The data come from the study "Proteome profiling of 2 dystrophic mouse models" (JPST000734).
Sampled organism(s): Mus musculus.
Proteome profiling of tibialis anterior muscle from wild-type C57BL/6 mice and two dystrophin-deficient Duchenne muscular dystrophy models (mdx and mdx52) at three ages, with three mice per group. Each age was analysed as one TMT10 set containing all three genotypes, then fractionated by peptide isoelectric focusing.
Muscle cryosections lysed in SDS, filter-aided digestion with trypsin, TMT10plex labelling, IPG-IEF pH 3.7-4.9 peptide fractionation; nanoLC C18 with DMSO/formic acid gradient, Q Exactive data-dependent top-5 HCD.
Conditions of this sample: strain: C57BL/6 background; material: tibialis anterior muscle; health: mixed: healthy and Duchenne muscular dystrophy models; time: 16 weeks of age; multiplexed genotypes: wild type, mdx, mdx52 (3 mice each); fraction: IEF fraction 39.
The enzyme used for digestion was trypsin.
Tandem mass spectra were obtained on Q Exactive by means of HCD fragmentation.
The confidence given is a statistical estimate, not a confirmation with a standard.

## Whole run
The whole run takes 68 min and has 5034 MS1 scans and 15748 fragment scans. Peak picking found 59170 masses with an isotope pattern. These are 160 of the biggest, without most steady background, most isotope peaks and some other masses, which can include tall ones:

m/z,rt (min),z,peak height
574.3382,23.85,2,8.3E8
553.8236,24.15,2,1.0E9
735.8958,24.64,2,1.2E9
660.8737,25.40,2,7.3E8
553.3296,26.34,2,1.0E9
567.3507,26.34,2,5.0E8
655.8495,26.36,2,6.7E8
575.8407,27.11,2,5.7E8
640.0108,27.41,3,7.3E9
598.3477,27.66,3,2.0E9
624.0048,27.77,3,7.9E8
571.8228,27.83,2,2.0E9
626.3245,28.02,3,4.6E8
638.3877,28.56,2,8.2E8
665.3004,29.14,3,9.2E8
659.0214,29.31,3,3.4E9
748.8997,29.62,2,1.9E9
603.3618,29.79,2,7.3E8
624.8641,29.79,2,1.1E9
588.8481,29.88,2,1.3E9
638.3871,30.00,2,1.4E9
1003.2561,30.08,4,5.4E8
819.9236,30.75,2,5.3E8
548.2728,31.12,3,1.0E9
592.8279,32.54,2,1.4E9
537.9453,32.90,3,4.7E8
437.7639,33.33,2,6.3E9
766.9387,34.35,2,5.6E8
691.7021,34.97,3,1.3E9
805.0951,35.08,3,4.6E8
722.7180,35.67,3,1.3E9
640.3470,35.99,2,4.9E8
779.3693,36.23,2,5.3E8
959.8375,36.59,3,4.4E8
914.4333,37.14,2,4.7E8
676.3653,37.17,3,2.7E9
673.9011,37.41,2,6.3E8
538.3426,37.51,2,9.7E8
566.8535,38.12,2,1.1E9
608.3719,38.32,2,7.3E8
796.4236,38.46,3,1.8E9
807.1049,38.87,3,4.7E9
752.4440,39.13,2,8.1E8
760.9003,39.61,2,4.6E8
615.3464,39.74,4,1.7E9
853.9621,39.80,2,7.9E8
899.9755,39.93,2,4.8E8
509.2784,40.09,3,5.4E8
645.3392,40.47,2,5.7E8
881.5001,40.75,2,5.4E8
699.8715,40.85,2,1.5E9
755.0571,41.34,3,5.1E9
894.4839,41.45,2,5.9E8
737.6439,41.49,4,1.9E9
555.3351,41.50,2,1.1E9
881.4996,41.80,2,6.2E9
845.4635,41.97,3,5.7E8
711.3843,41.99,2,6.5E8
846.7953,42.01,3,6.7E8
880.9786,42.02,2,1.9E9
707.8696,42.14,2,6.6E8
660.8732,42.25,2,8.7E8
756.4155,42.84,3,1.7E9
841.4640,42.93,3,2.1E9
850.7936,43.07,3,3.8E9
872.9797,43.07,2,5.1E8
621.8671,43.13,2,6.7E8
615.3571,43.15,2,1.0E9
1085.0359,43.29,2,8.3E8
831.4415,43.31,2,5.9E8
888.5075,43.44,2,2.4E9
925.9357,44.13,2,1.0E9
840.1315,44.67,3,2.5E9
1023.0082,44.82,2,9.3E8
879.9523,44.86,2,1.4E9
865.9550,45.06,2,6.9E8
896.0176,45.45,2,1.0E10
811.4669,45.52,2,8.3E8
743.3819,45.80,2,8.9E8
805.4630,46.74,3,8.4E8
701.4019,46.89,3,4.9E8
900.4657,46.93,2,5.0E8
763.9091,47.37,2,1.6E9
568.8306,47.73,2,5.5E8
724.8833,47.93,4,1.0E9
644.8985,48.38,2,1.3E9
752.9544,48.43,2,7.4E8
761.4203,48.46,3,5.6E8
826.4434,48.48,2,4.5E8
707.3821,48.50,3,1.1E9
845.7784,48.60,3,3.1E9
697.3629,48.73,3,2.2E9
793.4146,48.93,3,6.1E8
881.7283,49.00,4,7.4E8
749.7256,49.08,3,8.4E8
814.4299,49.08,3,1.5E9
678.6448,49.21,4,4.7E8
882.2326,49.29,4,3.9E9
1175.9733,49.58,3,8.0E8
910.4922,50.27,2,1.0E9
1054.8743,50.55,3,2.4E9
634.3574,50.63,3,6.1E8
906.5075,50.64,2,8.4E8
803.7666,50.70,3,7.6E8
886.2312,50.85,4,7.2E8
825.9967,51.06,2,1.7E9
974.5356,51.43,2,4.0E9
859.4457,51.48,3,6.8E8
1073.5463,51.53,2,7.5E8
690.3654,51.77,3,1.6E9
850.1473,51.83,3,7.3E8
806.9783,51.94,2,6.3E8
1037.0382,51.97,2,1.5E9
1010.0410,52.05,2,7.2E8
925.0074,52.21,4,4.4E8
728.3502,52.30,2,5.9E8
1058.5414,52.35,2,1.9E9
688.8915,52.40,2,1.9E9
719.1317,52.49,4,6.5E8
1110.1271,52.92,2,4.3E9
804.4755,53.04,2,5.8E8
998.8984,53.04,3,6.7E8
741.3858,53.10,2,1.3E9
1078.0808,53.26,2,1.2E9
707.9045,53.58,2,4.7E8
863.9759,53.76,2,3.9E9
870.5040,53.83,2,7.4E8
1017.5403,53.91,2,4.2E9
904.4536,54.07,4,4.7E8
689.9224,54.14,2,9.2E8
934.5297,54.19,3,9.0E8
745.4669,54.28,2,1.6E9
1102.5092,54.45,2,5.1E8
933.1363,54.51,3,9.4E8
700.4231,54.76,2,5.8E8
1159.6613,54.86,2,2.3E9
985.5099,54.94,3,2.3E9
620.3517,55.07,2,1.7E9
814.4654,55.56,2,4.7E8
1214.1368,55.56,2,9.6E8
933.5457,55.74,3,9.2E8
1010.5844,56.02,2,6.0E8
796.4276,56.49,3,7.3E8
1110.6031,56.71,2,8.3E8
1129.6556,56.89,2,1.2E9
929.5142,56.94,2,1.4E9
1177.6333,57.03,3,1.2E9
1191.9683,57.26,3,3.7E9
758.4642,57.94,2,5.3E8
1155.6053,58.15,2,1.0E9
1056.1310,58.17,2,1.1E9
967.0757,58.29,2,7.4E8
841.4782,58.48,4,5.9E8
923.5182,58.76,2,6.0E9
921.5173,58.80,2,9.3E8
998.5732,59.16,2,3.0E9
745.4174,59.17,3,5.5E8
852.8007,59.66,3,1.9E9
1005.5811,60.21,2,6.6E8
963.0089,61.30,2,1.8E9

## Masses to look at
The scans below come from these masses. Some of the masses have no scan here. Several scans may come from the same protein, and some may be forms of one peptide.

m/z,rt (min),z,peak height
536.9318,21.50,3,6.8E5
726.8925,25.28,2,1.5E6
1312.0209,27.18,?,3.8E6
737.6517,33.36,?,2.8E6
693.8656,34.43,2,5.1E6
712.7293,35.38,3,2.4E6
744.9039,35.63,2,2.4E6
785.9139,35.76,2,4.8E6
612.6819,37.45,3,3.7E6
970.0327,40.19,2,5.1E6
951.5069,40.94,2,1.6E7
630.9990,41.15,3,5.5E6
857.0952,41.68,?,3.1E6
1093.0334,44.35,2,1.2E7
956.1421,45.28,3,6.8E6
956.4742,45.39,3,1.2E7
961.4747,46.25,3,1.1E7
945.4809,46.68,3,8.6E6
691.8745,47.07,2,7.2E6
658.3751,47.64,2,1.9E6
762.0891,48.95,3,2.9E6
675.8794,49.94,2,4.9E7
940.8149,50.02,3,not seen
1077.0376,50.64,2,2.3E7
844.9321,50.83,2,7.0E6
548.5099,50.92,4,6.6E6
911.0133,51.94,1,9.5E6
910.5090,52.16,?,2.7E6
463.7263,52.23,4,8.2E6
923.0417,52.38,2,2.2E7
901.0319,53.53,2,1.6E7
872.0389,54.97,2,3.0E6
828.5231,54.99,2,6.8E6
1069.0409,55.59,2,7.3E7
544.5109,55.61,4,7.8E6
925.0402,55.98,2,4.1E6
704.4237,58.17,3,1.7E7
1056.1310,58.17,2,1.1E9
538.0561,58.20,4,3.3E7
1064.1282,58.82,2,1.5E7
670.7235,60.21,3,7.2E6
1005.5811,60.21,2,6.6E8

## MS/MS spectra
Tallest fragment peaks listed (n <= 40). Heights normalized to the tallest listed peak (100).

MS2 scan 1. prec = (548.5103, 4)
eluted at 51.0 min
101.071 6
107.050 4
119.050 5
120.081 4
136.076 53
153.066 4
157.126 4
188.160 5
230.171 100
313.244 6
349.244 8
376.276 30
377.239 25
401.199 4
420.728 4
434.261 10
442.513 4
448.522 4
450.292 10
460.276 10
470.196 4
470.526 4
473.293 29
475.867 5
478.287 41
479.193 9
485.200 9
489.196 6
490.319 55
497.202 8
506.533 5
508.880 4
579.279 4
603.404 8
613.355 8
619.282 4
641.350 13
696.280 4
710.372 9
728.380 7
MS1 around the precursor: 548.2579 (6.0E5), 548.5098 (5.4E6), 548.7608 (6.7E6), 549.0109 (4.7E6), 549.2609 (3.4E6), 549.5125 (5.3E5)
Top hit: (+229.16)-FTYSM(+15.99)DTMEQALNK(+229.16) with a calcium ion in place of two protons (+37.947 Da); the site is not settled
P(correct): 45%
Not ruled out: (+229.16)-FTYSMDTM(+15.99)EQALNK(+229.16) and a calcium ion in place of two protons (+37.947 Da), position not fixed by the fragments - 45%
The peaks do not settle the modification site.
Peak labels for the leading candidate: 230.171 [whole tag], 490.319 [y2], 136.076 [imm. Y], 478.287 [b2], 376.276 [y1], 473.293 [y2-NH3], 377.239 [b1], 641.350 [b3], 450.292 [a2], 460.276 [b2-H2O], 710.372 [b4-H2O], 349.244 [a1], 613.355 [a3], 603.404 [y3], 728.380 [b4], 101.071 [imm. Q], 120.081 [imm. F]

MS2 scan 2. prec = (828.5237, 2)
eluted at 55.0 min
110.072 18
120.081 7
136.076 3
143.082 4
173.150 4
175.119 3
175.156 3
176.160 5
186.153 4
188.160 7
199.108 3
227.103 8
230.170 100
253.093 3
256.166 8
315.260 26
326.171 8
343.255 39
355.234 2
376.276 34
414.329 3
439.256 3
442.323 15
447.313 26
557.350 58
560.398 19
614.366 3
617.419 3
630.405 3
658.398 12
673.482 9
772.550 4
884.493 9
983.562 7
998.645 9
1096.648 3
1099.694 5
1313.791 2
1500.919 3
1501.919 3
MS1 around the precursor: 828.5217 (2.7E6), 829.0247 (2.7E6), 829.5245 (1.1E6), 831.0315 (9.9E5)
Top hit: (+229.16)-IVDTPEVILAK(+229.16)
P(correct): 99%
Not ruled out: nothing close
Peak labels: 230.170 [whole tag], 557.350 [b3], 343.255 [b1], 376.276 [y1], 447.313 [y2], 315.260 [a1], 560.398 [y3], 442.323 [b2], 658.398 [b4], 998.645 [y7], 884.493 [b6], 673.482 [y4], 227.103 [internal-PE], 326.171 [internal-PEV], 983.562 [b7], 1099.694 [y8], 772.550 [y5], 1096.648 [b8], 414.329 [a2], 439.256 [internal-PEVI], 630.405 [a4], 199.108 [internal-TP], 1313.791 [y10]

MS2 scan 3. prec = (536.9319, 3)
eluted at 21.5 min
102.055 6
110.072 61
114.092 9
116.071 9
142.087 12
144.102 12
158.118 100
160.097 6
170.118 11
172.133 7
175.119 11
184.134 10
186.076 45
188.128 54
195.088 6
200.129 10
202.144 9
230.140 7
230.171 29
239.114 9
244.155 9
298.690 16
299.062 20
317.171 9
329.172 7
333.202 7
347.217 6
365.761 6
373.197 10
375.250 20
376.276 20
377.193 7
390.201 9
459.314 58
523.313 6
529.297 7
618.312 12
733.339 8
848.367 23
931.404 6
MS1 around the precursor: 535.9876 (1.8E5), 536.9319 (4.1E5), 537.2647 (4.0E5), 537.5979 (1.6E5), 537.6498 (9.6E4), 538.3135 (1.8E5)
Top hit: (+229.16)-C(+57.02)LDDDTHM(+15.99)K(+229.16)
P(correct): 99%
Not ruled out: nothing close
Peak labels: 110.072 [imm. H], 459.314 [y2-CH4SO], 230.171 [whole tag], 848.367 [b5], 376.276 [y1], 618.312 [b3], 390.201 [b1], 733.339 [b4], 523.313 [y2], 931.404 [b6-H2O]

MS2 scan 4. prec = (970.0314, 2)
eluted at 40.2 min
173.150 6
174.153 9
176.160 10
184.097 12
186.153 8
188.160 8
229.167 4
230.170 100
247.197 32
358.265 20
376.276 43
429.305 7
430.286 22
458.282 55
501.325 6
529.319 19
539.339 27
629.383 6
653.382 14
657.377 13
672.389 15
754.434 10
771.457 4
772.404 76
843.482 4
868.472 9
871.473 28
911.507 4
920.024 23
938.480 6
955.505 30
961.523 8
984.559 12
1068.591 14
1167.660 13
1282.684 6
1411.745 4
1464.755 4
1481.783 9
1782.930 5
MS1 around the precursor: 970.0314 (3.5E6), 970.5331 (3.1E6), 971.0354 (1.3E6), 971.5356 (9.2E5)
Top hit: (+229.16)-K(+100.02)AQDVISNTNYK(+229.16)
P(correct): 90%
Not ruled out: nothing close
Peak labels: 230.170 [whole tag], 772.404 [b4], 458.282 [b1], 376.276 [y1], 955.505 [y6], 871.473 [b5], 539.339 [y2], 430.286 [a1], 358.265 [y1-H2O], 529.319 [b2], 1068.591 [y7], 653.382 [y3], 657.377 [b3], 1167.660 [y8], 984.559 [b6], 754.434 [y4], 1481.783 [y11], 868.472 [y5], 961.523 [prec-NH3++], 629.383 [a3], 938.480 [y6-NH3], 1282.684 [y9], 501.325 [a2], 1464.755 [y11-NH3], 843.482 [a5]

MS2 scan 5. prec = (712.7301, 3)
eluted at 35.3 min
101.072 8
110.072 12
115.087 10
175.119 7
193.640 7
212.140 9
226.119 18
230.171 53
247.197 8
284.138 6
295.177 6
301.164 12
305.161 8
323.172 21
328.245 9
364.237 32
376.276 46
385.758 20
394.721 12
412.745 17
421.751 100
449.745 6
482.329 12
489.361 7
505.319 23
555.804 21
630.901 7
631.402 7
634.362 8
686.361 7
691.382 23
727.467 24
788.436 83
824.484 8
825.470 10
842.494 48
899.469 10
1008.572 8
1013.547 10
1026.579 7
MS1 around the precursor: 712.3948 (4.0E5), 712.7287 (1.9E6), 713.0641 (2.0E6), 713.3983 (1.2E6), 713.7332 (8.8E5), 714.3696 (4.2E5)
Top hit: (+229.16)-RILDDPSPPQPGEEK(+229.16)
P(correct): 99%
Not ruled out: nothing close
Peak labels: 421.751 [b5++], 788.436 [y5], 230.171 [whole tag], 842.494 [b5], 376.276 [y1], 364.237 [b4++], 727.467 [b4], 691.382 [y4], 505.319 [y2], 555.804 [y8++], 323.172 [internal-PPQ], 226.119 [internal-PQ], 412.745 [b5-H2O++], 394.721 [y5++], 482.329 [b2-NH3], 825.470 [b5-NH3], 899.469 [y6-NH3], 1013.547 [y7], 824.484 [b5-H2O], 634.362 [y3], 1008.572 [b7-H2O], 101.072 [imm. Q], 193.640 [b1++], 1026.579 [b7], 449.745 [y6-H2O++]

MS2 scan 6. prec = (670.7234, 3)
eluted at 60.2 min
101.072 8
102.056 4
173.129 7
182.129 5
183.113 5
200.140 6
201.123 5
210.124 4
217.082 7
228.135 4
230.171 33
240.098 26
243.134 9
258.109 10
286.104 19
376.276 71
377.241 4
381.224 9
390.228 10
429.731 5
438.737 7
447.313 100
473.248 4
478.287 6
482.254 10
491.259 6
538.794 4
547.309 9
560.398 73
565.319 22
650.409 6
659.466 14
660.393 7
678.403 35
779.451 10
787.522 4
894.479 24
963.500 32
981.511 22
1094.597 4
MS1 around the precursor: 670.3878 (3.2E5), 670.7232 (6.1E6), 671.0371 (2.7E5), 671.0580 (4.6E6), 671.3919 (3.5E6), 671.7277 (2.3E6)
Top hit: (+229.16)-FTSITDSLEQVLAK(+229.16)
P(correct): 99%
Not ruled out: nothing close
Peak labels: 447.313 [y2], 560.398 [y3], 376.276 [y1], 678.403 [b4], 230.171 [whole tag], 963.500 [b7-H2O], 240.098 [internal-EQ-H2O], 894.479 [b6], 981.511 [b7], 565.319 [b3], 659.466 [y4], 779.451 [b5], 258.109 [internal-EQ], 547.309 [b3-H2O], 243.134 [internal-LE], 101.072 [imm. Q], 217.082 [internal-TD], 660.393 [b4-H2O], 173.129 [internal-SI-CO], 200.140 [internal-QV-CO], 650.409 [a4], 478.287 [b2], 183.113 [internal-SI-H2O], 201.123 [internal-SI], 102.056 [imm. E], 377.241 [b1], 1094.597 [b8], 787.522 [y5], 228.135 [internal-QV]

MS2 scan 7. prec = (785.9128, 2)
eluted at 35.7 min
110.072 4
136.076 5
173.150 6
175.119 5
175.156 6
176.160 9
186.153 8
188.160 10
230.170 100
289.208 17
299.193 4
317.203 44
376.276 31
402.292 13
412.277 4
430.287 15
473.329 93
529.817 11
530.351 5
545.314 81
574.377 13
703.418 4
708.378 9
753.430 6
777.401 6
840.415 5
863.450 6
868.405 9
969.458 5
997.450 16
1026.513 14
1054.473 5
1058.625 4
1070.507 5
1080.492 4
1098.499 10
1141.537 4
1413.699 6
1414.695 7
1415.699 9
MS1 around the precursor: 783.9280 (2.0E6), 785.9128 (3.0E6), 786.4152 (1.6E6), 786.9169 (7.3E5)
Top hit: (+229.16)-SIN(+0.98)YC(+57.02)ETPK(+229.16)
P(correct): 99%
Not ruled out: nothing close
Peak labels: 230.170 [whole tag], 473.329 [y2], 545.314 [b3], 317.203 [b1], 376.276 [y1], 289.208 [a1], 997.450 [b6], 430.287 [b2], 1026.513 [y6], 402.292 [a2], 574.377 [y3], 1098.499 [b7], 868.405 [b5], 708.378 [b4], 777.401 [prec-NH3++], 863.450 [y5], 840.415 [a5], 969.458 [a6], 1070.507 [a7], 136.076 [imm. Y], 703.418 [y4], 1080.492 [b7-H2O], 412.277 [b2-H2O], 1141.537 [y7]

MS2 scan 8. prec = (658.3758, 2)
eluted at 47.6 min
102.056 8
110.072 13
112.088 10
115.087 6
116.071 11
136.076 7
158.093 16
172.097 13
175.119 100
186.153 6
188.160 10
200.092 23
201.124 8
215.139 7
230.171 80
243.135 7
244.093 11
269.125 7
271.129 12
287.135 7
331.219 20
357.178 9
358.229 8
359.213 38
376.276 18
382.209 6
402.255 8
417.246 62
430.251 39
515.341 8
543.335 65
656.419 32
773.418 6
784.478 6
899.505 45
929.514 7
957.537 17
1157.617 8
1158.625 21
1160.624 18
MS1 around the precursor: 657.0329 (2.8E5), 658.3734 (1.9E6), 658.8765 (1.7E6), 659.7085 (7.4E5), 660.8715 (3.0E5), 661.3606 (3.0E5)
Top hit: (+229.16)-EALIQDLER
P(correct): 99%
Not ruled out: nothing close
Peak labels: 175.119 [y1], 230.171 [whole tag], 543.335 [b3], 417.246 [y3], 899.505 [b6], 430.251 [b2], 359.213 [b1], 656.419 [b4], 331.219 [a1], 957.537 [y8], 158.093 [y1-NH3], 244.093 [internal-QD], 112.088 [imm. R-NH3], 357.178 [internal-IQD], 515.341 [a3], 102.056 [imm. E], 402.255 [a2], 243.135 [internal-LE], 215.139 [internal-LE-CO], 287.135 [y2-NH3], 784.478 [b5], 773.418 [y6]

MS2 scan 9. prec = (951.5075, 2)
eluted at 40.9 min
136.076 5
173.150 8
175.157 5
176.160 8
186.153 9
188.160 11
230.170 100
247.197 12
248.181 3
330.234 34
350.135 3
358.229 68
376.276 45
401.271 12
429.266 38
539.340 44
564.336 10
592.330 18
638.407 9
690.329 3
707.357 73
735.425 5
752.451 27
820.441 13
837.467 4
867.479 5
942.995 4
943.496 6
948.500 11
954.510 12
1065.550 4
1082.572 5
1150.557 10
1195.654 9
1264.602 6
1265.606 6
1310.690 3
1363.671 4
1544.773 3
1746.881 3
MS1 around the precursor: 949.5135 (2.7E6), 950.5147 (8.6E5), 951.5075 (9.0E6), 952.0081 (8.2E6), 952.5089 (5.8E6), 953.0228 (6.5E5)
Top hit: (+229.16)-QAYDLQSDNVYK(+229.16)
P(correct): 99%
Not ruled out: nothing close
Peak labels: 230.170 [whole tag], 707.357 [b4], 358.229 [b1], 376.276 [y1], 539.340 [y2], 429.266 [b2], 330.234 [a1], 752.451 [y4], 592.330 [b3], 820.441 [b5], 954.510 [y6], 401.271 [a2], 948.500 [b6], 564.336 [a3], 1150.557 [b8], 638.407 [y3], 1195.654 [y8], 943.496 [prec-NH3++ M+1], 1265.606 [b9 M+1], 1264.602 [b9], 867.479 [y5], 1082.572 [y7], 735.425 [y4-NH3], 136.076 [imm. Y], 1363.671 [b10], 942.995 [prec-NH3++], 1065.550 [y7-NH3], 350.135 [internal-AYD], 1310.690 [y9], 690.329 [b4-NH3], 1544.773 [y11]

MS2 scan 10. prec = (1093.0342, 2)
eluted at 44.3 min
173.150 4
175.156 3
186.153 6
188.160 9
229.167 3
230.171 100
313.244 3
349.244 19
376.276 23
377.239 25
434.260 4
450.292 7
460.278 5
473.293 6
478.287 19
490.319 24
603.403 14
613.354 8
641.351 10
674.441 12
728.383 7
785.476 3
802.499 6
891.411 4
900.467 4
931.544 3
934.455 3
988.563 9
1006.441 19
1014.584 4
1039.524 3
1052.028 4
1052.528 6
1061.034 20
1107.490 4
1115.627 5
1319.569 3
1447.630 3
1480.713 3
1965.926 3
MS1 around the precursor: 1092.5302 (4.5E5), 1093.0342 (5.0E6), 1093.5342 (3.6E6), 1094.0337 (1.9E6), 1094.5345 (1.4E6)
Top hit: (+229.16)-FTYSM(+31.99)DTM(+15.99)EQALNK(+229.16)
P(correct): 90%
Not ruled out: nothing close
Peak labels: 230.171 [whole tag], 377.239 [b1], 490.319 [y2], 376.276 [y1], 1061.034 [prec-CH4SO++], 349.244 [a1], 1006.441 [b6], 478.287 [b2], 603.403 [y3], 674.441 [y4], 641.351 [b3], 613.354 [a3], 728.383 [b4], 450.292 [a2], 802.499 [y5], 473.293 [y2-NH3], 1115.627 [y8-CH4SO], 460.278 [b2-H2O], 891.411 [b5], 1107.490 [b7], 1014.584 [y7-CH4SO], 785.476 [y5-NH3], 1319.569 [b9-CH4SO], 931.544 [y6], 1480.713 [y11-CH4SO], 1447.630 [b10-CH4SO]

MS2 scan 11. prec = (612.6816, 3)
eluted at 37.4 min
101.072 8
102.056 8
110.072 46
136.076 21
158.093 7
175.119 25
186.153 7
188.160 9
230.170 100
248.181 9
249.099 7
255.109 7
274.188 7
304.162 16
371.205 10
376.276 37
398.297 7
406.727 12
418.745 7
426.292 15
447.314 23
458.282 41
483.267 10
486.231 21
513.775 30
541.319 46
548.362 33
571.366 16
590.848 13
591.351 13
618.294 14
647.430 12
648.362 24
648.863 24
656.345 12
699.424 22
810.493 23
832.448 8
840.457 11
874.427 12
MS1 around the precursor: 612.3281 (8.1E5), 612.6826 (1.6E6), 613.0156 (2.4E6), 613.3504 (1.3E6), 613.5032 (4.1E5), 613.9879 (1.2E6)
Top hit: (+229.16)-PVDDRVDYVTAK(+229.16)
P(correct): 99%
Not ruled out: nothing close
Peak labels: 230.170 [whole tag], 541.319 [b3], 376.276 [y1], 548.362 [y3], 513.775 [b7++], 648.863 [y9++ M+1], 648.362 [y9++], 810.493 [y5], 447.314 [y2], 136.076 [imm. Y], 486.231 [internal-VDDR], 426.292 [b2], 591.351 [y8++ M+1], 590.848 [y8++], 647.430 [y4], 656.345 [b4], 406.727 [b5++], 371.205 [internal-DRV], 398.297 [a2]

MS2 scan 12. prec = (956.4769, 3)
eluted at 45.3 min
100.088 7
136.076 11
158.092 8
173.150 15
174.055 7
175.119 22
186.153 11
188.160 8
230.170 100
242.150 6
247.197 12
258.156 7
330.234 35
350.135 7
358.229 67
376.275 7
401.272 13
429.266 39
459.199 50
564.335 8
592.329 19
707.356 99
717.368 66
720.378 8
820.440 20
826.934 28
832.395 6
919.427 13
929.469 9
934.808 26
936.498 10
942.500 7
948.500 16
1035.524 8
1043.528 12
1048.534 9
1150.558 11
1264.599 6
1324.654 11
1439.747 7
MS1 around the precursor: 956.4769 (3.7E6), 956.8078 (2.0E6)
Top hit: (+229.16)-QAYDLQSDNM(+15.99)YK(+229.16)SDLQWMR picked at isotope +1
P(correct): 45%
Not ruled out: (+229.16)-QAYDLQSDNMYK(+229.16)SDLQWM(+15.99)R picked at isotope +1 - 30%; (+229.16)-QAYDLQSDNMYK(+229.16)SDLQW(+15.99)MR picked at isotope +1 - 15%
The peaks do not settle the modification site.
Peak labels for the leading candidate: 230.170 [whole tag], 707.356 [b4], 358.229 [b1], 429.266 [b2], 330.234 [a1], 934.808 [prec-CH4SO+++], 175.119 [y1], 820.440 [b5], 592.329 [b3], 948.500 [b6], 401.272 [a2], 136.076 [imm. Y], 1150.558 [b8], 564.335 [a3], 158.092 [y1-NH3], 1035.524 [b7], 350.135 [internal-AYD], 242.150 [internal-LQ], 1264.599 [b9]

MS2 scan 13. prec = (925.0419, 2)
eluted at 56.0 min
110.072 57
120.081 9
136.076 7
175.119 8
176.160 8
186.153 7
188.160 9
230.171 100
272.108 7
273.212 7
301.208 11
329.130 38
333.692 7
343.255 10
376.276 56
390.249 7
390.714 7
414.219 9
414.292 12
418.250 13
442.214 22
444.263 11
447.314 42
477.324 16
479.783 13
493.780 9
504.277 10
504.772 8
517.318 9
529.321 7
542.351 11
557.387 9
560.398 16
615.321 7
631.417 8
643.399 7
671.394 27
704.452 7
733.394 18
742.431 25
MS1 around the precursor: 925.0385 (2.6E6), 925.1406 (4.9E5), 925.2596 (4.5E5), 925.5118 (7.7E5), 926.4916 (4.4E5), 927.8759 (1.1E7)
Top hit: (+229.16)-TSVTDSLEQVLAK(+229.16)
P(correct): 99%
Not ruled out: nothing close
Peak labels: 230.171 [whole tag], 376.276 [y1], 447.314 [y2], 733.394 [b5], 560.398 [y3], 418.250 [b2], 517.318 [b3]

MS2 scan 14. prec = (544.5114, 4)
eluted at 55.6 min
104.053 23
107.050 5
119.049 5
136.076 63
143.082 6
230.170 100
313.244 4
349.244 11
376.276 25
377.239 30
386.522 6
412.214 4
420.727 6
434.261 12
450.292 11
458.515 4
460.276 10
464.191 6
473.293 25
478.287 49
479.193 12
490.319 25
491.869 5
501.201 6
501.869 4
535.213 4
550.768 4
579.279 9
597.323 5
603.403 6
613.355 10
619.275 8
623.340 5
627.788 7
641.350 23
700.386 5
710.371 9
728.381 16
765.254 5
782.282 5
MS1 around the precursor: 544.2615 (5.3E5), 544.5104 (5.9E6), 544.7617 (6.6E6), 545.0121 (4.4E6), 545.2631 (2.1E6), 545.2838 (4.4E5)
Relative to scan 10, the neutral mass is about 10.04 Da lighter. Shared peaks include scan 10's b1, b2, b3, b4, y1, y2 and y3.
Top hit: (+229.16)-FTYSMDTMEQALNK(+229.16) and a calcium ion in place of two protons (+37.947 Da), position not fixed by the fragments
P(correct): 90%
Not ruled out: nothing close
Peak labels: 230.170 [whole tag], 136.076 [imm. Y], 478.287 [b2], 377.239 [b1], 376.276 [y1], 473.293 [y2-NH3], 490.319 [y2], 641.350 [b3], 104.053 [imm. M], 728.381 [b4], 349.244 [a1], 450.292 [a2], 460.276 [b2-H2O], 613.355 [a3], 710.371 [b4-H2O], 603.403 [y3], 700.386 [a4], 623.340 [b3-H2O], 550.768 [y7++]

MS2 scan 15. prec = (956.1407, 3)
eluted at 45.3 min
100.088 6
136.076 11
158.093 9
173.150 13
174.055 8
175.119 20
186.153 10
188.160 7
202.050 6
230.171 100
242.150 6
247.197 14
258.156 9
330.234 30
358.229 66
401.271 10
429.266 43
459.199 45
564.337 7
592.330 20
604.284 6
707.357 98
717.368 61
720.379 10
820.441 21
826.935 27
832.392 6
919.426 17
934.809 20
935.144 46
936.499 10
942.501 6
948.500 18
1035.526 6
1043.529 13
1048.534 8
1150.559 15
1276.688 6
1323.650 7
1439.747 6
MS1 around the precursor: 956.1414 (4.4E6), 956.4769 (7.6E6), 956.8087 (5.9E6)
Top hit: (+229.16)-QAYDLQSDNM(+15.99)YK(+229.16)SDLQWMR
P(correct): 65%
Not ruled out: (+229.16)-QAYDLQSDNMYK(+229.16)SDLQWM(+15.99)R - 35%
The peaks do not settle the modification site.
Peak labels for the leading candidate: 230.171 [whole tag], 707.357 [b4], 358.229 [b1], 935.144 [prec-CH4SO+++ M+1], 429.266 [b2], 330.234 [a1], 820.441 [b5], 175.119 [y1], 592.330 [b3], 934.809 [prec-CH4SO+++], 948.500 [b6], 1150.559 [b8], 136.076 [imm. Y], 401.271 [a2], 158.093 [y1-NH3], 564.337 [a3], 1035.526 [b7], 242.150 [internal-LQ]

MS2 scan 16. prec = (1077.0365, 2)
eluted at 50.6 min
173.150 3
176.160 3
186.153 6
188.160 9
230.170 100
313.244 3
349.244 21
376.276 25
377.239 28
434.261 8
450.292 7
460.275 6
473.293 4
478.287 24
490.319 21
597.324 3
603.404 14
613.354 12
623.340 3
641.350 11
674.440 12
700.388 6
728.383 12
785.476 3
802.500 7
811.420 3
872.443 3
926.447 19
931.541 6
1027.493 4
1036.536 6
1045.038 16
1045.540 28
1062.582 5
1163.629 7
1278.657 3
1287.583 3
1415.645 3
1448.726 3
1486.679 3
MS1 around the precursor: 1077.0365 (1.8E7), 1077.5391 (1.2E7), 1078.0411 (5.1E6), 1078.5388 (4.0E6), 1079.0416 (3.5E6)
Against scan 10, this peptide measures about 32.00 Da lighter. Shared peaks include scan 10's b3, b4, y1, y2, y3, y4, y5 and y6.
Top hit: (+229.16)-FTYSM(+15.99)DTMEQALNK(+229.16)
P(correct): 99%
Not ruled out: nothing close
Peak labels: 230.170 [whole tag], 377.239 [b1], 1045.540 [prec-CH4SO++ M+1], 376.276 [y1], 478.287 [b2], 490.319 [y2], 349.244 [a1], 926.447 [b6-CH4SO], 1045.038 [prec-CH4SO++], 603.404 [y3], 674.440 [y4], 613.354 [a3], 728.383 [b4], 641.350 [b3], 802.500 [y5], 450.292 [a2], 1163.629 [y8], 460.275 [b2-H2O], 931.541 [y6], 700.388 [a4], 1062.582 [y7], 1027.493 [b7-CH4SO], 473.293 [y2-NH3], 1287.583 [b9-CH4SO], 785.476 [y5-NH3], 623.340 [b3-H2O], 1486.679 [b11-CH4SO], 1278.657 [y9], 1415.645 [b10-CH4SO], 811.420 [b5-CH4SO], 1448.726 [y11-CH4SO]

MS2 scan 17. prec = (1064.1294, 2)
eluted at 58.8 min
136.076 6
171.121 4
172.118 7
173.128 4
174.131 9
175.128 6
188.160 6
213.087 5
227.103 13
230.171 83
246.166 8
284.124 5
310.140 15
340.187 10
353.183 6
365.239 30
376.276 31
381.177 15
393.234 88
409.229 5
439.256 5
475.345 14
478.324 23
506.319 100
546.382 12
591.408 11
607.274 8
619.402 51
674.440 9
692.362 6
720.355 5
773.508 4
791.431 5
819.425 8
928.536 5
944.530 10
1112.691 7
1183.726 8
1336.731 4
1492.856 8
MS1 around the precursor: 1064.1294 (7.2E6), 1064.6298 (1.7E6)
Top hit: (+229.16)-YLLP(+15.99)PDAPELVQAVK(+229.16)
P(correct): 35%
Not ruled out: (+229.16)-YLLPP(+15.99)DAPELVQAVK(+229.16) - 35%
The peaks do not settle the modification site.
Peak labels for the leading candidate: 506.319 [b2], 393.234 [b1], 230.171 [whole tag], 619.402 [b3], 376.276 [y1], 365.239 [a1], 478.324 [a2], 381.177 [internal-PDAP], 475.345 [y2], 227.103 [internal-PE], 546.382 [y3], 591.408 [a3], 340.187 [internal-PEL], 944.530 [b6], 674.440 [y4], 1183.726 [y9], 1112.691 [y8], 136.076 [imm. Y], 213.087 [internal-PD], 439.256 [internal-PELV], 284.124 [internal-PDA], 1336.731 [b10-H2O], 773.508 [y5]

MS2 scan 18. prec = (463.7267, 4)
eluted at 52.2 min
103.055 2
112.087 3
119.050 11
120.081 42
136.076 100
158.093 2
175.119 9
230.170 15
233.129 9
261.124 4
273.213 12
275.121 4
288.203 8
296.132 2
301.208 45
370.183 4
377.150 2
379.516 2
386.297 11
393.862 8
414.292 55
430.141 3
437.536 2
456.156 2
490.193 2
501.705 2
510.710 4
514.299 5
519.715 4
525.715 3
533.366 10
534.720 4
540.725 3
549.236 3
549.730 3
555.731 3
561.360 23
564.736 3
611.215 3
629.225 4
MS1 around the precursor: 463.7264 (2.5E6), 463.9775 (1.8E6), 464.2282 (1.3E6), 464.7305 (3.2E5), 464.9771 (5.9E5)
Top hit: (+229.16)-ALFYPYNDSPELR with a calcium ion in place of two protons (+37.947 Da); the site is not settled
P(correct): 90%
Not ruled out: nothing close
Peak labels: 136.076 [imm. Y], 414.292 [b2], 301.208 [b1], 120.081 [imm. F], 561.360 [b3], 230.170 [whole tag], 273.213 [a1], 386.297 [a2], 533.366 [a3], 175.119 [y1], 233.129 [internal-YP-CO], 288.203 [y2], 514.299 [y4], 261.124 [internal-YP], 564.736 [y9++], 112.087 [imm. R-NH3], 555.731 [y9-H2O++], 158.093 [y1-NH3]

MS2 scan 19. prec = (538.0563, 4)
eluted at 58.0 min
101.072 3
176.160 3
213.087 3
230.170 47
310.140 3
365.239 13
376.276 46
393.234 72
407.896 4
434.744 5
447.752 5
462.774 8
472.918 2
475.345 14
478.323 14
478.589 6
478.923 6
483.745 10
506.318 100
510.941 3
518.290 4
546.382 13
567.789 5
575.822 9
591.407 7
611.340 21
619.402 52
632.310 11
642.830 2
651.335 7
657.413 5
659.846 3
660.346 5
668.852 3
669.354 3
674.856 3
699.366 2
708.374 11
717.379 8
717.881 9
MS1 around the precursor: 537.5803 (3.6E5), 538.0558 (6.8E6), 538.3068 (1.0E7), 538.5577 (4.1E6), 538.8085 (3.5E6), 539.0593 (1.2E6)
Top hit: unknown

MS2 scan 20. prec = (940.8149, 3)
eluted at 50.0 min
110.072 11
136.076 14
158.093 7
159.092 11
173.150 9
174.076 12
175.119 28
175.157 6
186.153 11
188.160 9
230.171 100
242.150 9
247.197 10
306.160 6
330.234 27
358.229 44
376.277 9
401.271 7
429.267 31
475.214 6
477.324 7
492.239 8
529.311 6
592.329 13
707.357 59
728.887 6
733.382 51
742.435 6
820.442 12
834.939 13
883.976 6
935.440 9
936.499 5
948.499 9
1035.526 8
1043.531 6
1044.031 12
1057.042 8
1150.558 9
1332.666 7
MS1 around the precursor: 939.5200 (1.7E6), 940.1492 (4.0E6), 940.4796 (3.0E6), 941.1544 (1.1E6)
Top hit: (+229.16)-QAYDLQSDNVYK(+229.16)SDLQWMR picked at isotope +2
P(correct): 99%
Not ruled out: nothing close
Peak labels: 230.171 [whole tag], 707.357 [b4], 733.382 [y5], 358.229 [b1], 429.267 [b2], 175.119 [y1], 330.234 [a1], 136.076 [imm. Y], 592.329 [b3], 834.939 [y11++], 1044.031 [b14++ M+1], 820.442 [b5], 159.092 [imm. W], 1150.558 [b8], 935.440 [y7], 948.499 [b6], 242.150 [internal-LQ], 492.239 [y3], 1035.526 [b7], 158.093 [y1-NH3], 401.271 [a2], 1043.531 [b14++], 475.214 [y3-NH3], 306.160 [y2]

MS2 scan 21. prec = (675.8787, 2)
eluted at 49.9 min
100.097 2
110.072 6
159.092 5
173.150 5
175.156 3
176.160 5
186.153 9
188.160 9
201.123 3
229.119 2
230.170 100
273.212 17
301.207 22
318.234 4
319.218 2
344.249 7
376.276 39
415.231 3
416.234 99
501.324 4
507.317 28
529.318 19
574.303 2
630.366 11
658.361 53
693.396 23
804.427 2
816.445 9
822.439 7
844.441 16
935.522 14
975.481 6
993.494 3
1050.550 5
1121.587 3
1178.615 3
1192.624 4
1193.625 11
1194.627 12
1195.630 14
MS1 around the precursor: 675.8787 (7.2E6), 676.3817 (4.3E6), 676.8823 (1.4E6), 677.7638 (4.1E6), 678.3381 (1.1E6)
Top hit: (+229.16)-ADLEWMK(+229.16)
P(correct): 99%
Not ruled out: nothing close
Peak labels: 230.170 [whole tag], 416.234 [b2], 658.361 [b4], 376.276 [y1], 507.317 [y2], 693.396 [y3], 301.207 [b1], 529.318 [b3], 273.212 [a1], 844.441 [b5], 935.522 [y5], 630.366 [a4], 816.445 [a5], 822.439 [y4], 975.481 [b6], 159.092 [imm. W], 1050.550 [y6], 501.324 [a3], 201.123 [internal-DL-CO], 804.427 [y4-H2O], 229.119 [internal-DL]

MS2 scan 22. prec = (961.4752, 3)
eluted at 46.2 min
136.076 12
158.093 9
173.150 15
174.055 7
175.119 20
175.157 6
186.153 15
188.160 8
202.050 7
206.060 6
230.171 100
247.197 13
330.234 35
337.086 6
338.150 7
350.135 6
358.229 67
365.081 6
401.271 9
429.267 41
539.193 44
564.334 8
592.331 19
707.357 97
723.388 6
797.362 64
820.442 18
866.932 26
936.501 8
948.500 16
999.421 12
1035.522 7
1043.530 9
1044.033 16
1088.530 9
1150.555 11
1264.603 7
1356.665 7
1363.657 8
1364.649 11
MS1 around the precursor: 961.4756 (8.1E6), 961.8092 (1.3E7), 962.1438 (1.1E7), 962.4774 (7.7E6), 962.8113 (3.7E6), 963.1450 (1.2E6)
Top hit: (+229.16)-QAYDLQSDNM(+15.99)YK(+229.16)SDLQWM(+15.99)R
P(correct): 90%
Not ruled out: nothing close
Peak labels: 230.171 [whole tag], 707.357 [b4], 358.229 [b1], 429.267 [b2], 330.234 [a1], 175.119 [y1], 592.331 [b3], 820.442 [b5], 948.500 [b6], 136.076 [imm. Y], 1150.555 [b8], 158.093 [y1-NH3], 1088.530 [y15++], 401.271 [a2], 564.334 [a3], 1264.603 [b9], 350.135 [internal-AYD], 723.388 [internal-YK(+229.16)SD]

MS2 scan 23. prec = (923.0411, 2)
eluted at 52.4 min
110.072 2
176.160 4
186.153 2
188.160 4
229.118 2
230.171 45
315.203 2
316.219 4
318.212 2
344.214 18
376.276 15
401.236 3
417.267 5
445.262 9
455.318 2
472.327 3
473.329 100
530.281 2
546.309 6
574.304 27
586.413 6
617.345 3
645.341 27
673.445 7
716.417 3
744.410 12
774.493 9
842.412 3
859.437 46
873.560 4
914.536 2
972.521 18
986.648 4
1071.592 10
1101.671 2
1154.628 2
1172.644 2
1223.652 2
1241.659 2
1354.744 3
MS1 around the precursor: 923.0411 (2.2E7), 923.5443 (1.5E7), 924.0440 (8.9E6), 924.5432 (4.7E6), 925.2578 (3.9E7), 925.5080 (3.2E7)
Top hit: (+229.16)-NTEAVDLVTSLPK(+229.16)
P(correct): 99%
Not ruled out: nothing close
Peak labels: 473.329 [y2], 859.437 [b6], 230.171 [whole tag], 574.304 [b3], 645.341 [b4], 344.214 [b1], 972.521 [b7], 376.276 [y1], 744.410 [b5], 1071.592 [b8], 445.262 [b2], 774.493 [y5], 673.445 [y4], 586.413 [y3], 546.309 [a3], 417.267 [a2], 316.219 [a1], 986.648 [y7], 873.560 [y6], 617.345 [a4], 716.417 [a5], 842.412 [b6-NH3], 1354.744 [b11-H2O], 914.536 [prec-NH3++], 1172.644 [b9], 1241.659 [b10-H2O], 229.118 [internal-DL], 455.318 [y2-H2O], 1101.671 [y8], 1154.628 [b9-H2O]

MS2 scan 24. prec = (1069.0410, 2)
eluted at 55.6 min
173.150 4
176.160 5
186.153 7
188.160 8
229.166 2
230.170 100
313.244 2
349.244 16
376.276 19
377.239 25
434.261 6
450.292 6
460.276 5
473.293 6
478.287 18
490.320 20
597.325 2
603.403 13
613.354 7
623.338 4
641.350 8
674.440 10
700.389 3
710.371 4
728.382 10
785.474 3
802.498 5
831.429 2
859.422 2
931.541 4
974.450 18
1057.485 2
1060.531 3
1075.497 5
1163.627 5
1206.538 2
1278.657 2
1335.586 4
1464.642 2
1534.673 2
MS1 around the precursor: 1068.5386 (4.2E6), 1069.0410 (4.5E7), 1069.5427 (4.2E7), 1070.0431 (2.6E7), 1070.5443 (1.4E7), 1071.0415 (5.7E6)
Relative to scan 16, the neutral mass is about 15.99 Da lighter. The peaks in common include that scan's y1, y2, y3, y4, y5, y6, y8 and y9.
Top hit: (+229.16)-FTYSMDTMEQALNK(+229.16)
P(correct): 99%
Not ruled out: nothing close
Peak labels: 230.170 [whole tag], 377.239 [b1], 490.320 [y2], 376.276 [y1], 478.287 [b2], 974.450 [b6], 349.244 [a1], 603.403 [y3], 728.382 [b4], 674.440 [y4], 641.350 [b3], 613.354 [a3], 450.292 [a2], 473.293 [y2-NH3], 802.498 [y5], 1075.497 [b7], 1163.627 [y8], 460.276 [b2-H2O], 710.371 [b4-H2O], 1335.586 [b9], 931.541 [y6], 623.338 [b3-H2O], 785.474 [y5-NH3], 700.389 [a4], 1060.531 [prec-NH3++], 859.422 [b5], 1206.538 [b8], 1278.657 [y9], 1534.673 [b11], 1057.485 [b7-H2O], 831.429 [a5]

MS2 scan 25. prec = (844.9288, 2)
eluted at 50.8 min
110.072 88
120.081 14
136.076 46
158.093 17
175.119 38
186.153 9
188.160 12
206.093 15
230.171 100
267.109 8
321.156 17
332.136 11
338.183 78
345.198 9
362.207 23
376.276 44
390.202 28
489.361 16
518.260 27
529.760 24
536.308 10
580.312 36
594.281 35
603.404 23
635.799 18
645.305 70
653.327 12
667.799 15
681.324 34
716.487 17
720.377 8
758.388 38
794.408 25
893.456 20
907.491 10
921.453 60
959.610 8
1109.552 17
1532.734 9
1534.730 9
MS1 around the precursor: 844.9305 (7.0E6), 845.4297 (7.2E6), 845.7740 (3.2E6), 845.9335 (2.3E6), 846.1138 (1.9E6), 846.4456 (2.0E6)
Top hit: (+229.16)-C(+57.02)QYILSDLEYR
P(correct): 99%
Not ruled out: nothing close
Peak labels: 230.171 [whole tag], 338.183 [y2], 136.076 [imm. Y], 175.119 [y1], 580.312 [y4], 681.324 [b3], 390.202 [b1], 518.260 [b2], 794.408 [b4], 362.207 [a1], 1109.552 [b7], 158.093 [y1-NH3], 321.156 [y2-NH3], 653.327 [a3], 907.491 [b5]

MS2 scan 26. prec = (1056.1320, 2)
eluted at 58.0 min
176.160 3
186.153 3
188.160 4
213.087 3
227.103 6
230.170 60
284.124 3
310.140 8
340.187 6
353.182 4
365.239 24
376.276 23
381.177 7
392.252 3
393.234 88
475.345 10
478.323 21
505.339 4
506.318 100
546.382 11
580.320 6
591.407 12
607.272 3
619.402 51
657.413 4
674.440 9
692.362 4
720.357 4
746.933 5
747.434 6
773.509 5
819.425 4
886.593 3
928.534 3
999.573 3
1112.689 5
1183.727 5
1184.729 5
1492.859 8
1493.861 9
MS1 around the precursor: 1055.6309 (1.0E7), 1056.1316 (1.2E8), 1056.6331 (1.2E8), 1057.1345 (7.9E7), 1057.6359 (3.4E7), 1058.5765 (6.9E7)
Top hit: (+229.16)-YLLPPDAPELVQAVK(+229.16)
P(correct): 99%
Not ruled out: nothing close
Peak labels: 506.318 [b2], 393.234 [b1], 230.170 [whole tag], 619.402 [b3], 365.239 [a1], 376.276 [y1], 478.323 [a2], 591.407 [a3], 546.382 [y3], 475.345 [y2], 1493.861 [y12 M+1], 674.440 [y4], 310.140 [internal-PPD], 1492.859 [y12], 381.177 [internal-PPDA], 227.103 [internal-PE], 747.434 [y12++ M+1], 340.187 [internal-PEL], 773.509 [y5], 1112.689 [y8], 1184.729 [y9 M+1], 1183.727 [y9], 746.933 [y12++], 657.413 [y4-NH3], 607.272 [internal-PPDAPE], 928.534 [b6], 213.087 [internal-PD], 886.593 [y6], 284.124 [internal-PDA], 999.573 [b7]

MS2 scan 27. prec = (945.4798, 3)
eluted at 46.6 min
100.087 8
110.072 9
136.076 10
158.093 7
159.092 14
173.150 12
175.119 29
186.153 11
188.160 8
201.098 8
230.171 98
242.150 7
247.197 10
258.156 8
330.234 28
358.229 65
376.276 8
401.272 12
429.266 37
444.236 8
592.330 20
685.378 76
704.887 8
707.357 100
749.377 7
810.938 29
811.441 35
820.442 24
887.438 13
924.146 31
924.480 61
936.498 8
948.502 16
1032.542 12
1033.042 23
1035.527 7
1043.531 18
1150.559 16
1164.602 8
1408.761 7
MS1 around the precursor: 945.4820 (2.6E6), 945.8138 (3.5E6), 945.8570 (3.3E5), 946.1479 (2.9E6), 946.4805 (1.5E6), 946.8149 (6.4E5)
Against scan 9, the neutral mass is about 932.42 Da heavier. Recurring here: that scan's b1, b2, b3, b4, b5, b6 and b8.
Top hit: (+229.16)-QAYDLQSDNVYK(+229.16)SDLQWM(+15.99)R
P(correct): 98%
Not ruled out: nothing close
Peak labels: 707.357 [b4], 230.171 [whole tag], 685.378 [y5-CH4SO], 358.229 [b1], 924.480 [prec-CH4SO+++ M+1], 429.266 [b2], 924.146 [prec-CH4SO+++], 175.119 [y1], 330.234 [a1], 820.442 [b5], 592.330 [b3], 1043.531 [b14++], 1150.559 [b8], 948.502 [b6], 159.092 [imm. W], 887.438 [y7-CH4SO], 401.272 [a2], 136.076 [imm. Y], 444.236 [y3-CH4SO], 258.156 [y2-CH4SO], 1035.527 [b7], 242.150 [internal-LQ], 158.093 [y1-NH3], 749.377 [y5]

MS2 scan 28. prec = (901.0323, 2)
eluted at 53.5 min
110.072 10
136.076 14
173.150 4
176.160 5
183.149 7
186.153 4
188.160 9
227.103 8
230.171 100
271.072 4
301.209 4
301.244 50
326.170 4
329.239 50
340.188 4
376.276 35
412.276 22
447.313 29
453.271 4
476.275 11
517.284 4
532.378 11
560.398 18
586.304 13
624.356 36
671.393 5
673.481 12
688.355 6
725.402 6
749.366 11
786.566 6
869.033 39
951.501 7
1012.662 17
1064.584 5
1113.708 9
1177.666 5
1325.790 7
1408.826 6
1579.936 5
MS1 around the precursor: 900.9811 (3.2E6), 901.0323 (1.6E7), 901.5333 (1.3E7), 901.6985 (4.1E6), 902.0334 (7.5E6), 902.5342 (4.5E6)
Top hit: (+229.16)-VM(+15.99)PDTPEILLAK(+229.16)
P(correct): 99%
Not ruled out: nothing close
Peak labels: 230.171 [whole tag], 301.244 [a1], 329.239 [b1], 869.033 [prec-CH4SO++], 624.356 [b4-CH4SO], 376.276 [y1], 447.313 [y2], 412.276 [b2-CH4SO], 560.398 [y3], 1012.662 [y7], 673.481 [y4], 476.275 [b2], 1113.708 [y8], 227.103 [internal-PE], 1325.790 [y10], 951.501 [b7-CH4SO], 1408.826 [y11-CH4SO], 786.566 [y5], 725.402 [b5-CH4SO], 688.355 [b4], 1064.584 [b8-CH4SO], 1177.666 [b9-CH4SO], 340.188 [internal-PEI], 453.271 [internal-PEIL]

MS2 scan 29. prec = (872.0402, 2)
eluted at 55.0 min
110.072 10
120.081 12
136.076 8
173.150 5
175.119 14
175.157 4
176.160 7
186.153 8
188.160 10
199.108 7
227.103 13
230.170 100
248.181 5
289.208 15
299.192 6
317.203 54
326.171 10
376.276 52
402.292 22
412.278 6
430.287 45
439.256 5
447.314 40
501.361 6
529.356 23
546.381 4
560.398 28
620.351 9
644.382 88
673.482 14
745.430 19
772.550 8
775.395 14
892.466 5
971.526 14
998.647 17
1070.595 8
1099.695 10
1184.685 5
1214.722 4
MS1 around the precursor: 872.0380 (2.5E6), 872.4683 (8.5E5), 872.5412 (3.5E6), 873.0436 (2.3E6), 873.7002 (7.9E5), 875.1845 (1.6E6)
Relative to scan 2, the neutral mass is about 87.03 Da heavier. The two peak together, so the shorter may have broken off the longer in the ion source. Shared peaks include scan 2's y1, y2, y3, y4, y5, y7 and y8. Moved by the same mass: scan 2's b1 to 430.287 (b2 here), b2 to 529.356 (b3 here), b3 to 644.382 (b4 here), b4 to 745.430 (b5 here), b6 to 971.526 (b7 here).
Top hit: (+229.16)-SIVDTPEVILAK(+229.16)
P(correct): 99%
Not ruled out: nothing close
Peak labels: 230.170 [whole tag], 644.382 [b4], 317.203 [b1], 376.276 [y1], 430.287 [b2], 447.314 [y2], 560.398 [y3], 529.356 [b3], 402.292 [a2], 745.430 [b5], 998.647 [y7], 289.208 [a1], 673.482 [y4], 971.526 [b7], 227.103 [internal-PE], 1099.695 [y8], 326.171 [internal-PEV], 1070.595 [b8], 772.550 [y5], 199.108 [internal-TP], 412.278 [b2-H2O], 501.361 [a3], 439.256 [internal-PEVI], 1214.722 [y9]

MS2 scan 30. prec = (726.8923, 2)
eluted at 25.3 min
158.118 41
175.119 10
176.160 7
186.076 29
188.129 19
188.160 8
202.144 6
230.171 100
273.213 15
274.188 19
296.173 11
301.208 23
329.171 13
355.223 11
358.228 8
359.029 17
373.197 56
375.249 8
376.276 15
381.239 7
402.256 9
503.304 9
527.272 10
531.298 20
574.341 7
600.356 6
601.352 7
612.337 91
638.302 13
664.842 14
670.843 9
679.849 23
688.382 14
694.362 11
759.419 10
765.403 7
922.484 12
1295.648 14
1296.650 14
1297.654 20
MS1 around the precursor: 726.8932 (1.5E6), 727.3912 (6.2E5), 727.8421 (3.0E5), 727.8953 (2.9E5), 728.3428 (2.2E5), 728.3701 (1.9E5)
Top hit: (+229.16)-ATEYASD(-18.01)QK(+229.16)
P(correct): 85%
Not ruled out: nothing close
Peak labels: 230.171 [whole tag], 301.208 [b1], 531.298 [b3], 273.213 [a1], 376.276 [y1], 688.382 [y4], 922.484 [y6], 694.362 [b4], 759.419 [y5], 402.256 [b2], 503.304 [a3], 601.352 [y3], 765.403 [b5]

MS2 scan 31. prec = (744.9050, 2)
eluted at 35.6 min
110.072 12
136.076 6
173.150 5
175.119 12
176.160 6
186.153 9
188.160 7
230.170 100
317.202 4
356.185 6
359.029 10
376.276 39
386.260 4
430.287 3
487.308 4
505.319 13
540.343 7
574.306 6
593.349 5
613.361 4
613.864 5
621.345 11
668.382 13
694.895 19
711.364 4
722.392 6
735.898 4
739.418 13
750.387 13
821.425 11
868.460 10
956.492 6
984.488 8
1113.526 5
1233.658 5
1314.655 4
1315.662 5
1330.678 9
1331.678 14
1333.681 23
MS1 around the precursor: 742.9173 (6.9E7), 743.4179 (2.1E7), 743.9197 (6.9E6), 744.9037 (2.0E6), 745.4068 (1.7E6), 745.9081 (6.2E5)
Top hit: (+229.16)-YK(+100.02)EAYEK(+229.16)
P(correct): 90%
Not ruled out: nothing close
Peak labels: 230.170 [whole tag], 376.276 [y1], 668.382 [y3], 739.418 [y4], 750.387 [b3], 505.319 [y2], 621.345 [b2], 821.425 [b4], 868.460 [y5], 984.488 [b5], 136.076 [imm. Y], 722.392 [a3], 956.492 [a5], 593.349 [a2], 1113.526 [b6], 487.308 [y2-H2O], 735.898 [prec-H2O++]

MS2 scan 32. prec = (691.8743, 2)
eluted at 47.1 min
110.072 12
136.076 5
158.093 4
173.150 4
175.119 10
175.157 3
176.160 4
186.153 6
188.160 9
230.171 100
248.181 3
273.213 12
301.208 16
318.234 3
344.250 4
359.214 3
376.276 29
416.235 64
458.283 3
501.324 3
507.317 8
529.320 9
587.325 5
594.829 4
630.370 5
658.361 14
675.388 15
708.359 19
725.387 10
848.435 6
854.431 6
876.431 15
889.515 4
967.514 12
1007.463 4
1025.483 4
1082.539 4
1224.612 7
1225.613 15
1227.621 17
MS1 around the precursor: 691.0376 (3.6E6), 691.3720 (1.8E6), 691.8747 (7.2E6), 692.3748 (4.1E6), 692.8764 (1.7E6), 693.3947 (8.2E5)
Against scan 21, this peptide measures about 31.99 Da heavier. Shared peaks include scan 21's b1, b2, b3, b4, y1 and y2. Moved by the same mass: scan 21's b5 to 876.431, b6 to 1007.463, y3 to 725.387, y4 to 854.431, y5 to 967.514.
Top hit: (+229.16)-ADLEW(+31.99)MK(+229.16)
P(correct): 90%
Not ruled out: nothing close
Peak labels: 230.171 [whole tag], 416.235 [b2], 376.276 [y1], 708.359 [y3-NH3], 301.208 [b1], 876.431 [b5], 658.361 [b4], 273.213 [a1], 967.514 [y5], 725.387 [y3], 529.320 [b3], 507.317 [y2], 854.431 [y4], 848.435 [a5], 630.370 [a4], 1082.539 [y6], 1007.463 [b6], 501.324 [a3]

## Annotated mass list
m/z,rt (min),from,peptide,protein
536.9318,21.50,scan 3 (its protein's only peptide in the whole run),(+229.16)-C(+57.02)LDDDTHM(+15.99)K(+229.16),Arhgap18 (rests on one peptide)
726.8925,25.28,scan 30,(+229.16)-ATEYASD(-18.01)QK(+229.16),Neb
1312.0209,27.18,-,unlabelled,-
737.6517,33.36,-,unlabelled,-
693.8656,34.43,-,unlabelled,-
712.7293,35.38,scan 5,(+229.16)-RILDDPSPPQPGEEK(+229.16),Cpt1b
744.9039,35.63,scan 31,(+229.16)-YK(+100.02)EAYEK(+229.16),Neb
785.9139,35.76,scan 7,(+229.16)-SIN(+0.98)YC(+57.02)ETPK(+229.16),Neb
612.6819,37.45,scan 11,(+229.16)-PVDDRVDYVTAK(+229.16),Neb
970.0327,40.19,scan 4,(+229.16)-K(+100.02)AQDVISNTNYK(+229.16),Neb
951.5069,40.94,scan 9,(+229.16)-QAYDLQSDNVYK(+229.16),Neb
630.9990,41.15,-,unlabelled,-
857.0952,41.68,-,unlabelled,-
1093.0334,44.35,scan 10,(+229.16)-FTYSM(+31.99)DTM(+15.99)EQALNK(+229.16),Neb
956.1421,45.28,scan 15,(+229.16)-QAYDLQSDNM(+15.99)YK(+229.16)SDLQWMR (site uncertain),Neb
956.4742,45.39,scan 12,(+229.16)-QAYDLQSDNM(+15.99)YK(+229.16)SDLQWMR picked at isotope +1 (site uncertain),Neb
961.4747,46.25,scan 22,(+229.16)-QAYDLQSDNM(+15.99)YK(+229.16)SDLQWM(+15.99)R,Neb
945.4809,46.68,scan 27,(+229.16)-QAYDLQSDNVYK(+229.16)SDLQWM(+15.99)R,Neb
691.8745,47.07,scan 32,(+229.16)-ADLEW(+31.99)MK(+229.16),Neb
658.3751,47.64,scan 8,(+229.16)-EALIQDLER,Myot
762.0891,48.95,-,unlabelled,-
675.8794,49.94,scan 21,(+229.16)-ADLEWMK(+229.16),Neb
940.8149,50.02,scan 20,(+229.16)-QAYDLQSDNVYK(+229.16)SDLQWMR picked at isotope +2,Neb
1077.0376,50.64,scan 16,(+229.16)-FTYSM(+15.99)DTMEQALNK(+229.16),Neb
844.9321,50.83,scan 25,(+229.16)-C(+57.02)QYILSDLEYR,Neb
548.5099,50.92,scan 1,"(+229.16)-FTYSM(+15.99)DTMEQALNK(+229.16) and a calcium ion in place of two protons (+37.947 Da), position not fixed by the fragments (site uncertain)",Neb
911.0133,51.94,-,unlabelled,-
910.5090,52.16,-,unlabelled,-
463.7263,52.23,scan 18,(+229.16)-ALFYPYNDSPELR + a calcium ion in place of two protons (+37.947 Da) (site open),Neb
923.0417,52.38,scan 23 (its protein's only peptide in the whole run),(+229.16)-NTEAVDLVTSLPK(+229.16),Mrpl27 (rests on one peptide)
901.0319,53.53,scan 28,(+229.16)-VM(+15.99)PDTPEILLAK(+229.16),Neb
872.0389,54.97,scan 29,(+229.16)-SIVDTPEVILAK(+229.16),Neb
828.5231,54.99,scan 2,(+229.16)-IVDTPEVILAK(+229.16),Neb
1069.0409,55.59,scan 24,(+229.16)-FTYSMDTMEQALNK(+229.16),Neb
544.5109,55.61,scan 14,"(+229.16)-FTYSMDTMEQALNK(+229.16) and a calcium ion in place of two protons (+37.947 Da), position not fixed by the fragments",Neb
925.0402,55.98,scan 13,(+229.16)-TSVTDSLEQVLAK(+229.16),Neb
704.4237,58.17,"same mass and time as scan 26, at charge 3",(+229.16)-YLLPPDAPELVQAVK(+229.16),Neb
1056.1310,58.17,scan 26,(+229.16)-YLLPPDAPELVQAVK(+229.16),Neb
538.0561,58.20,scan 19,unlabelled,-
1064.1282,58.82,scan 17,(+229.16)-YLLP(+15.99)PDAPELVQAVK(+229.16) (only a guess),"Neb, if the peptide is right"
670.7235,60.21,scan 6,(+229.16)-FTSITDSLEQVLAK(+229.16),Neb
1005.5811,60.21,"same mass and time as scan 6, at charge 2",(+229.16)-FTSITDSLEQVLAK(+229.16),Neb

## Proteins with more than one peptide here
- Scans 1, 2, 4, 6, 7, 9, 10, 11, 12, 13, 14, 15, 16, 18, 20, 21, 22, 24, 25, 26, 27, 28, 29, 30, 31 and 32: 18 peptides of Nebulin (Neb, A0A571BF58). These scans cover residues 178-192, 211-223, 393-401, 1146-1157, 1327-1333, 1720-1733, 2190-2198, 2640-2651, 2883-2901, 2938-2950, 3126-3144, 3624-3630, 3666-3679, 3946-3957, 4397-4408, 4882-4893 and 5283-5293 of its 7523 residues. Scan 17 may belong here too.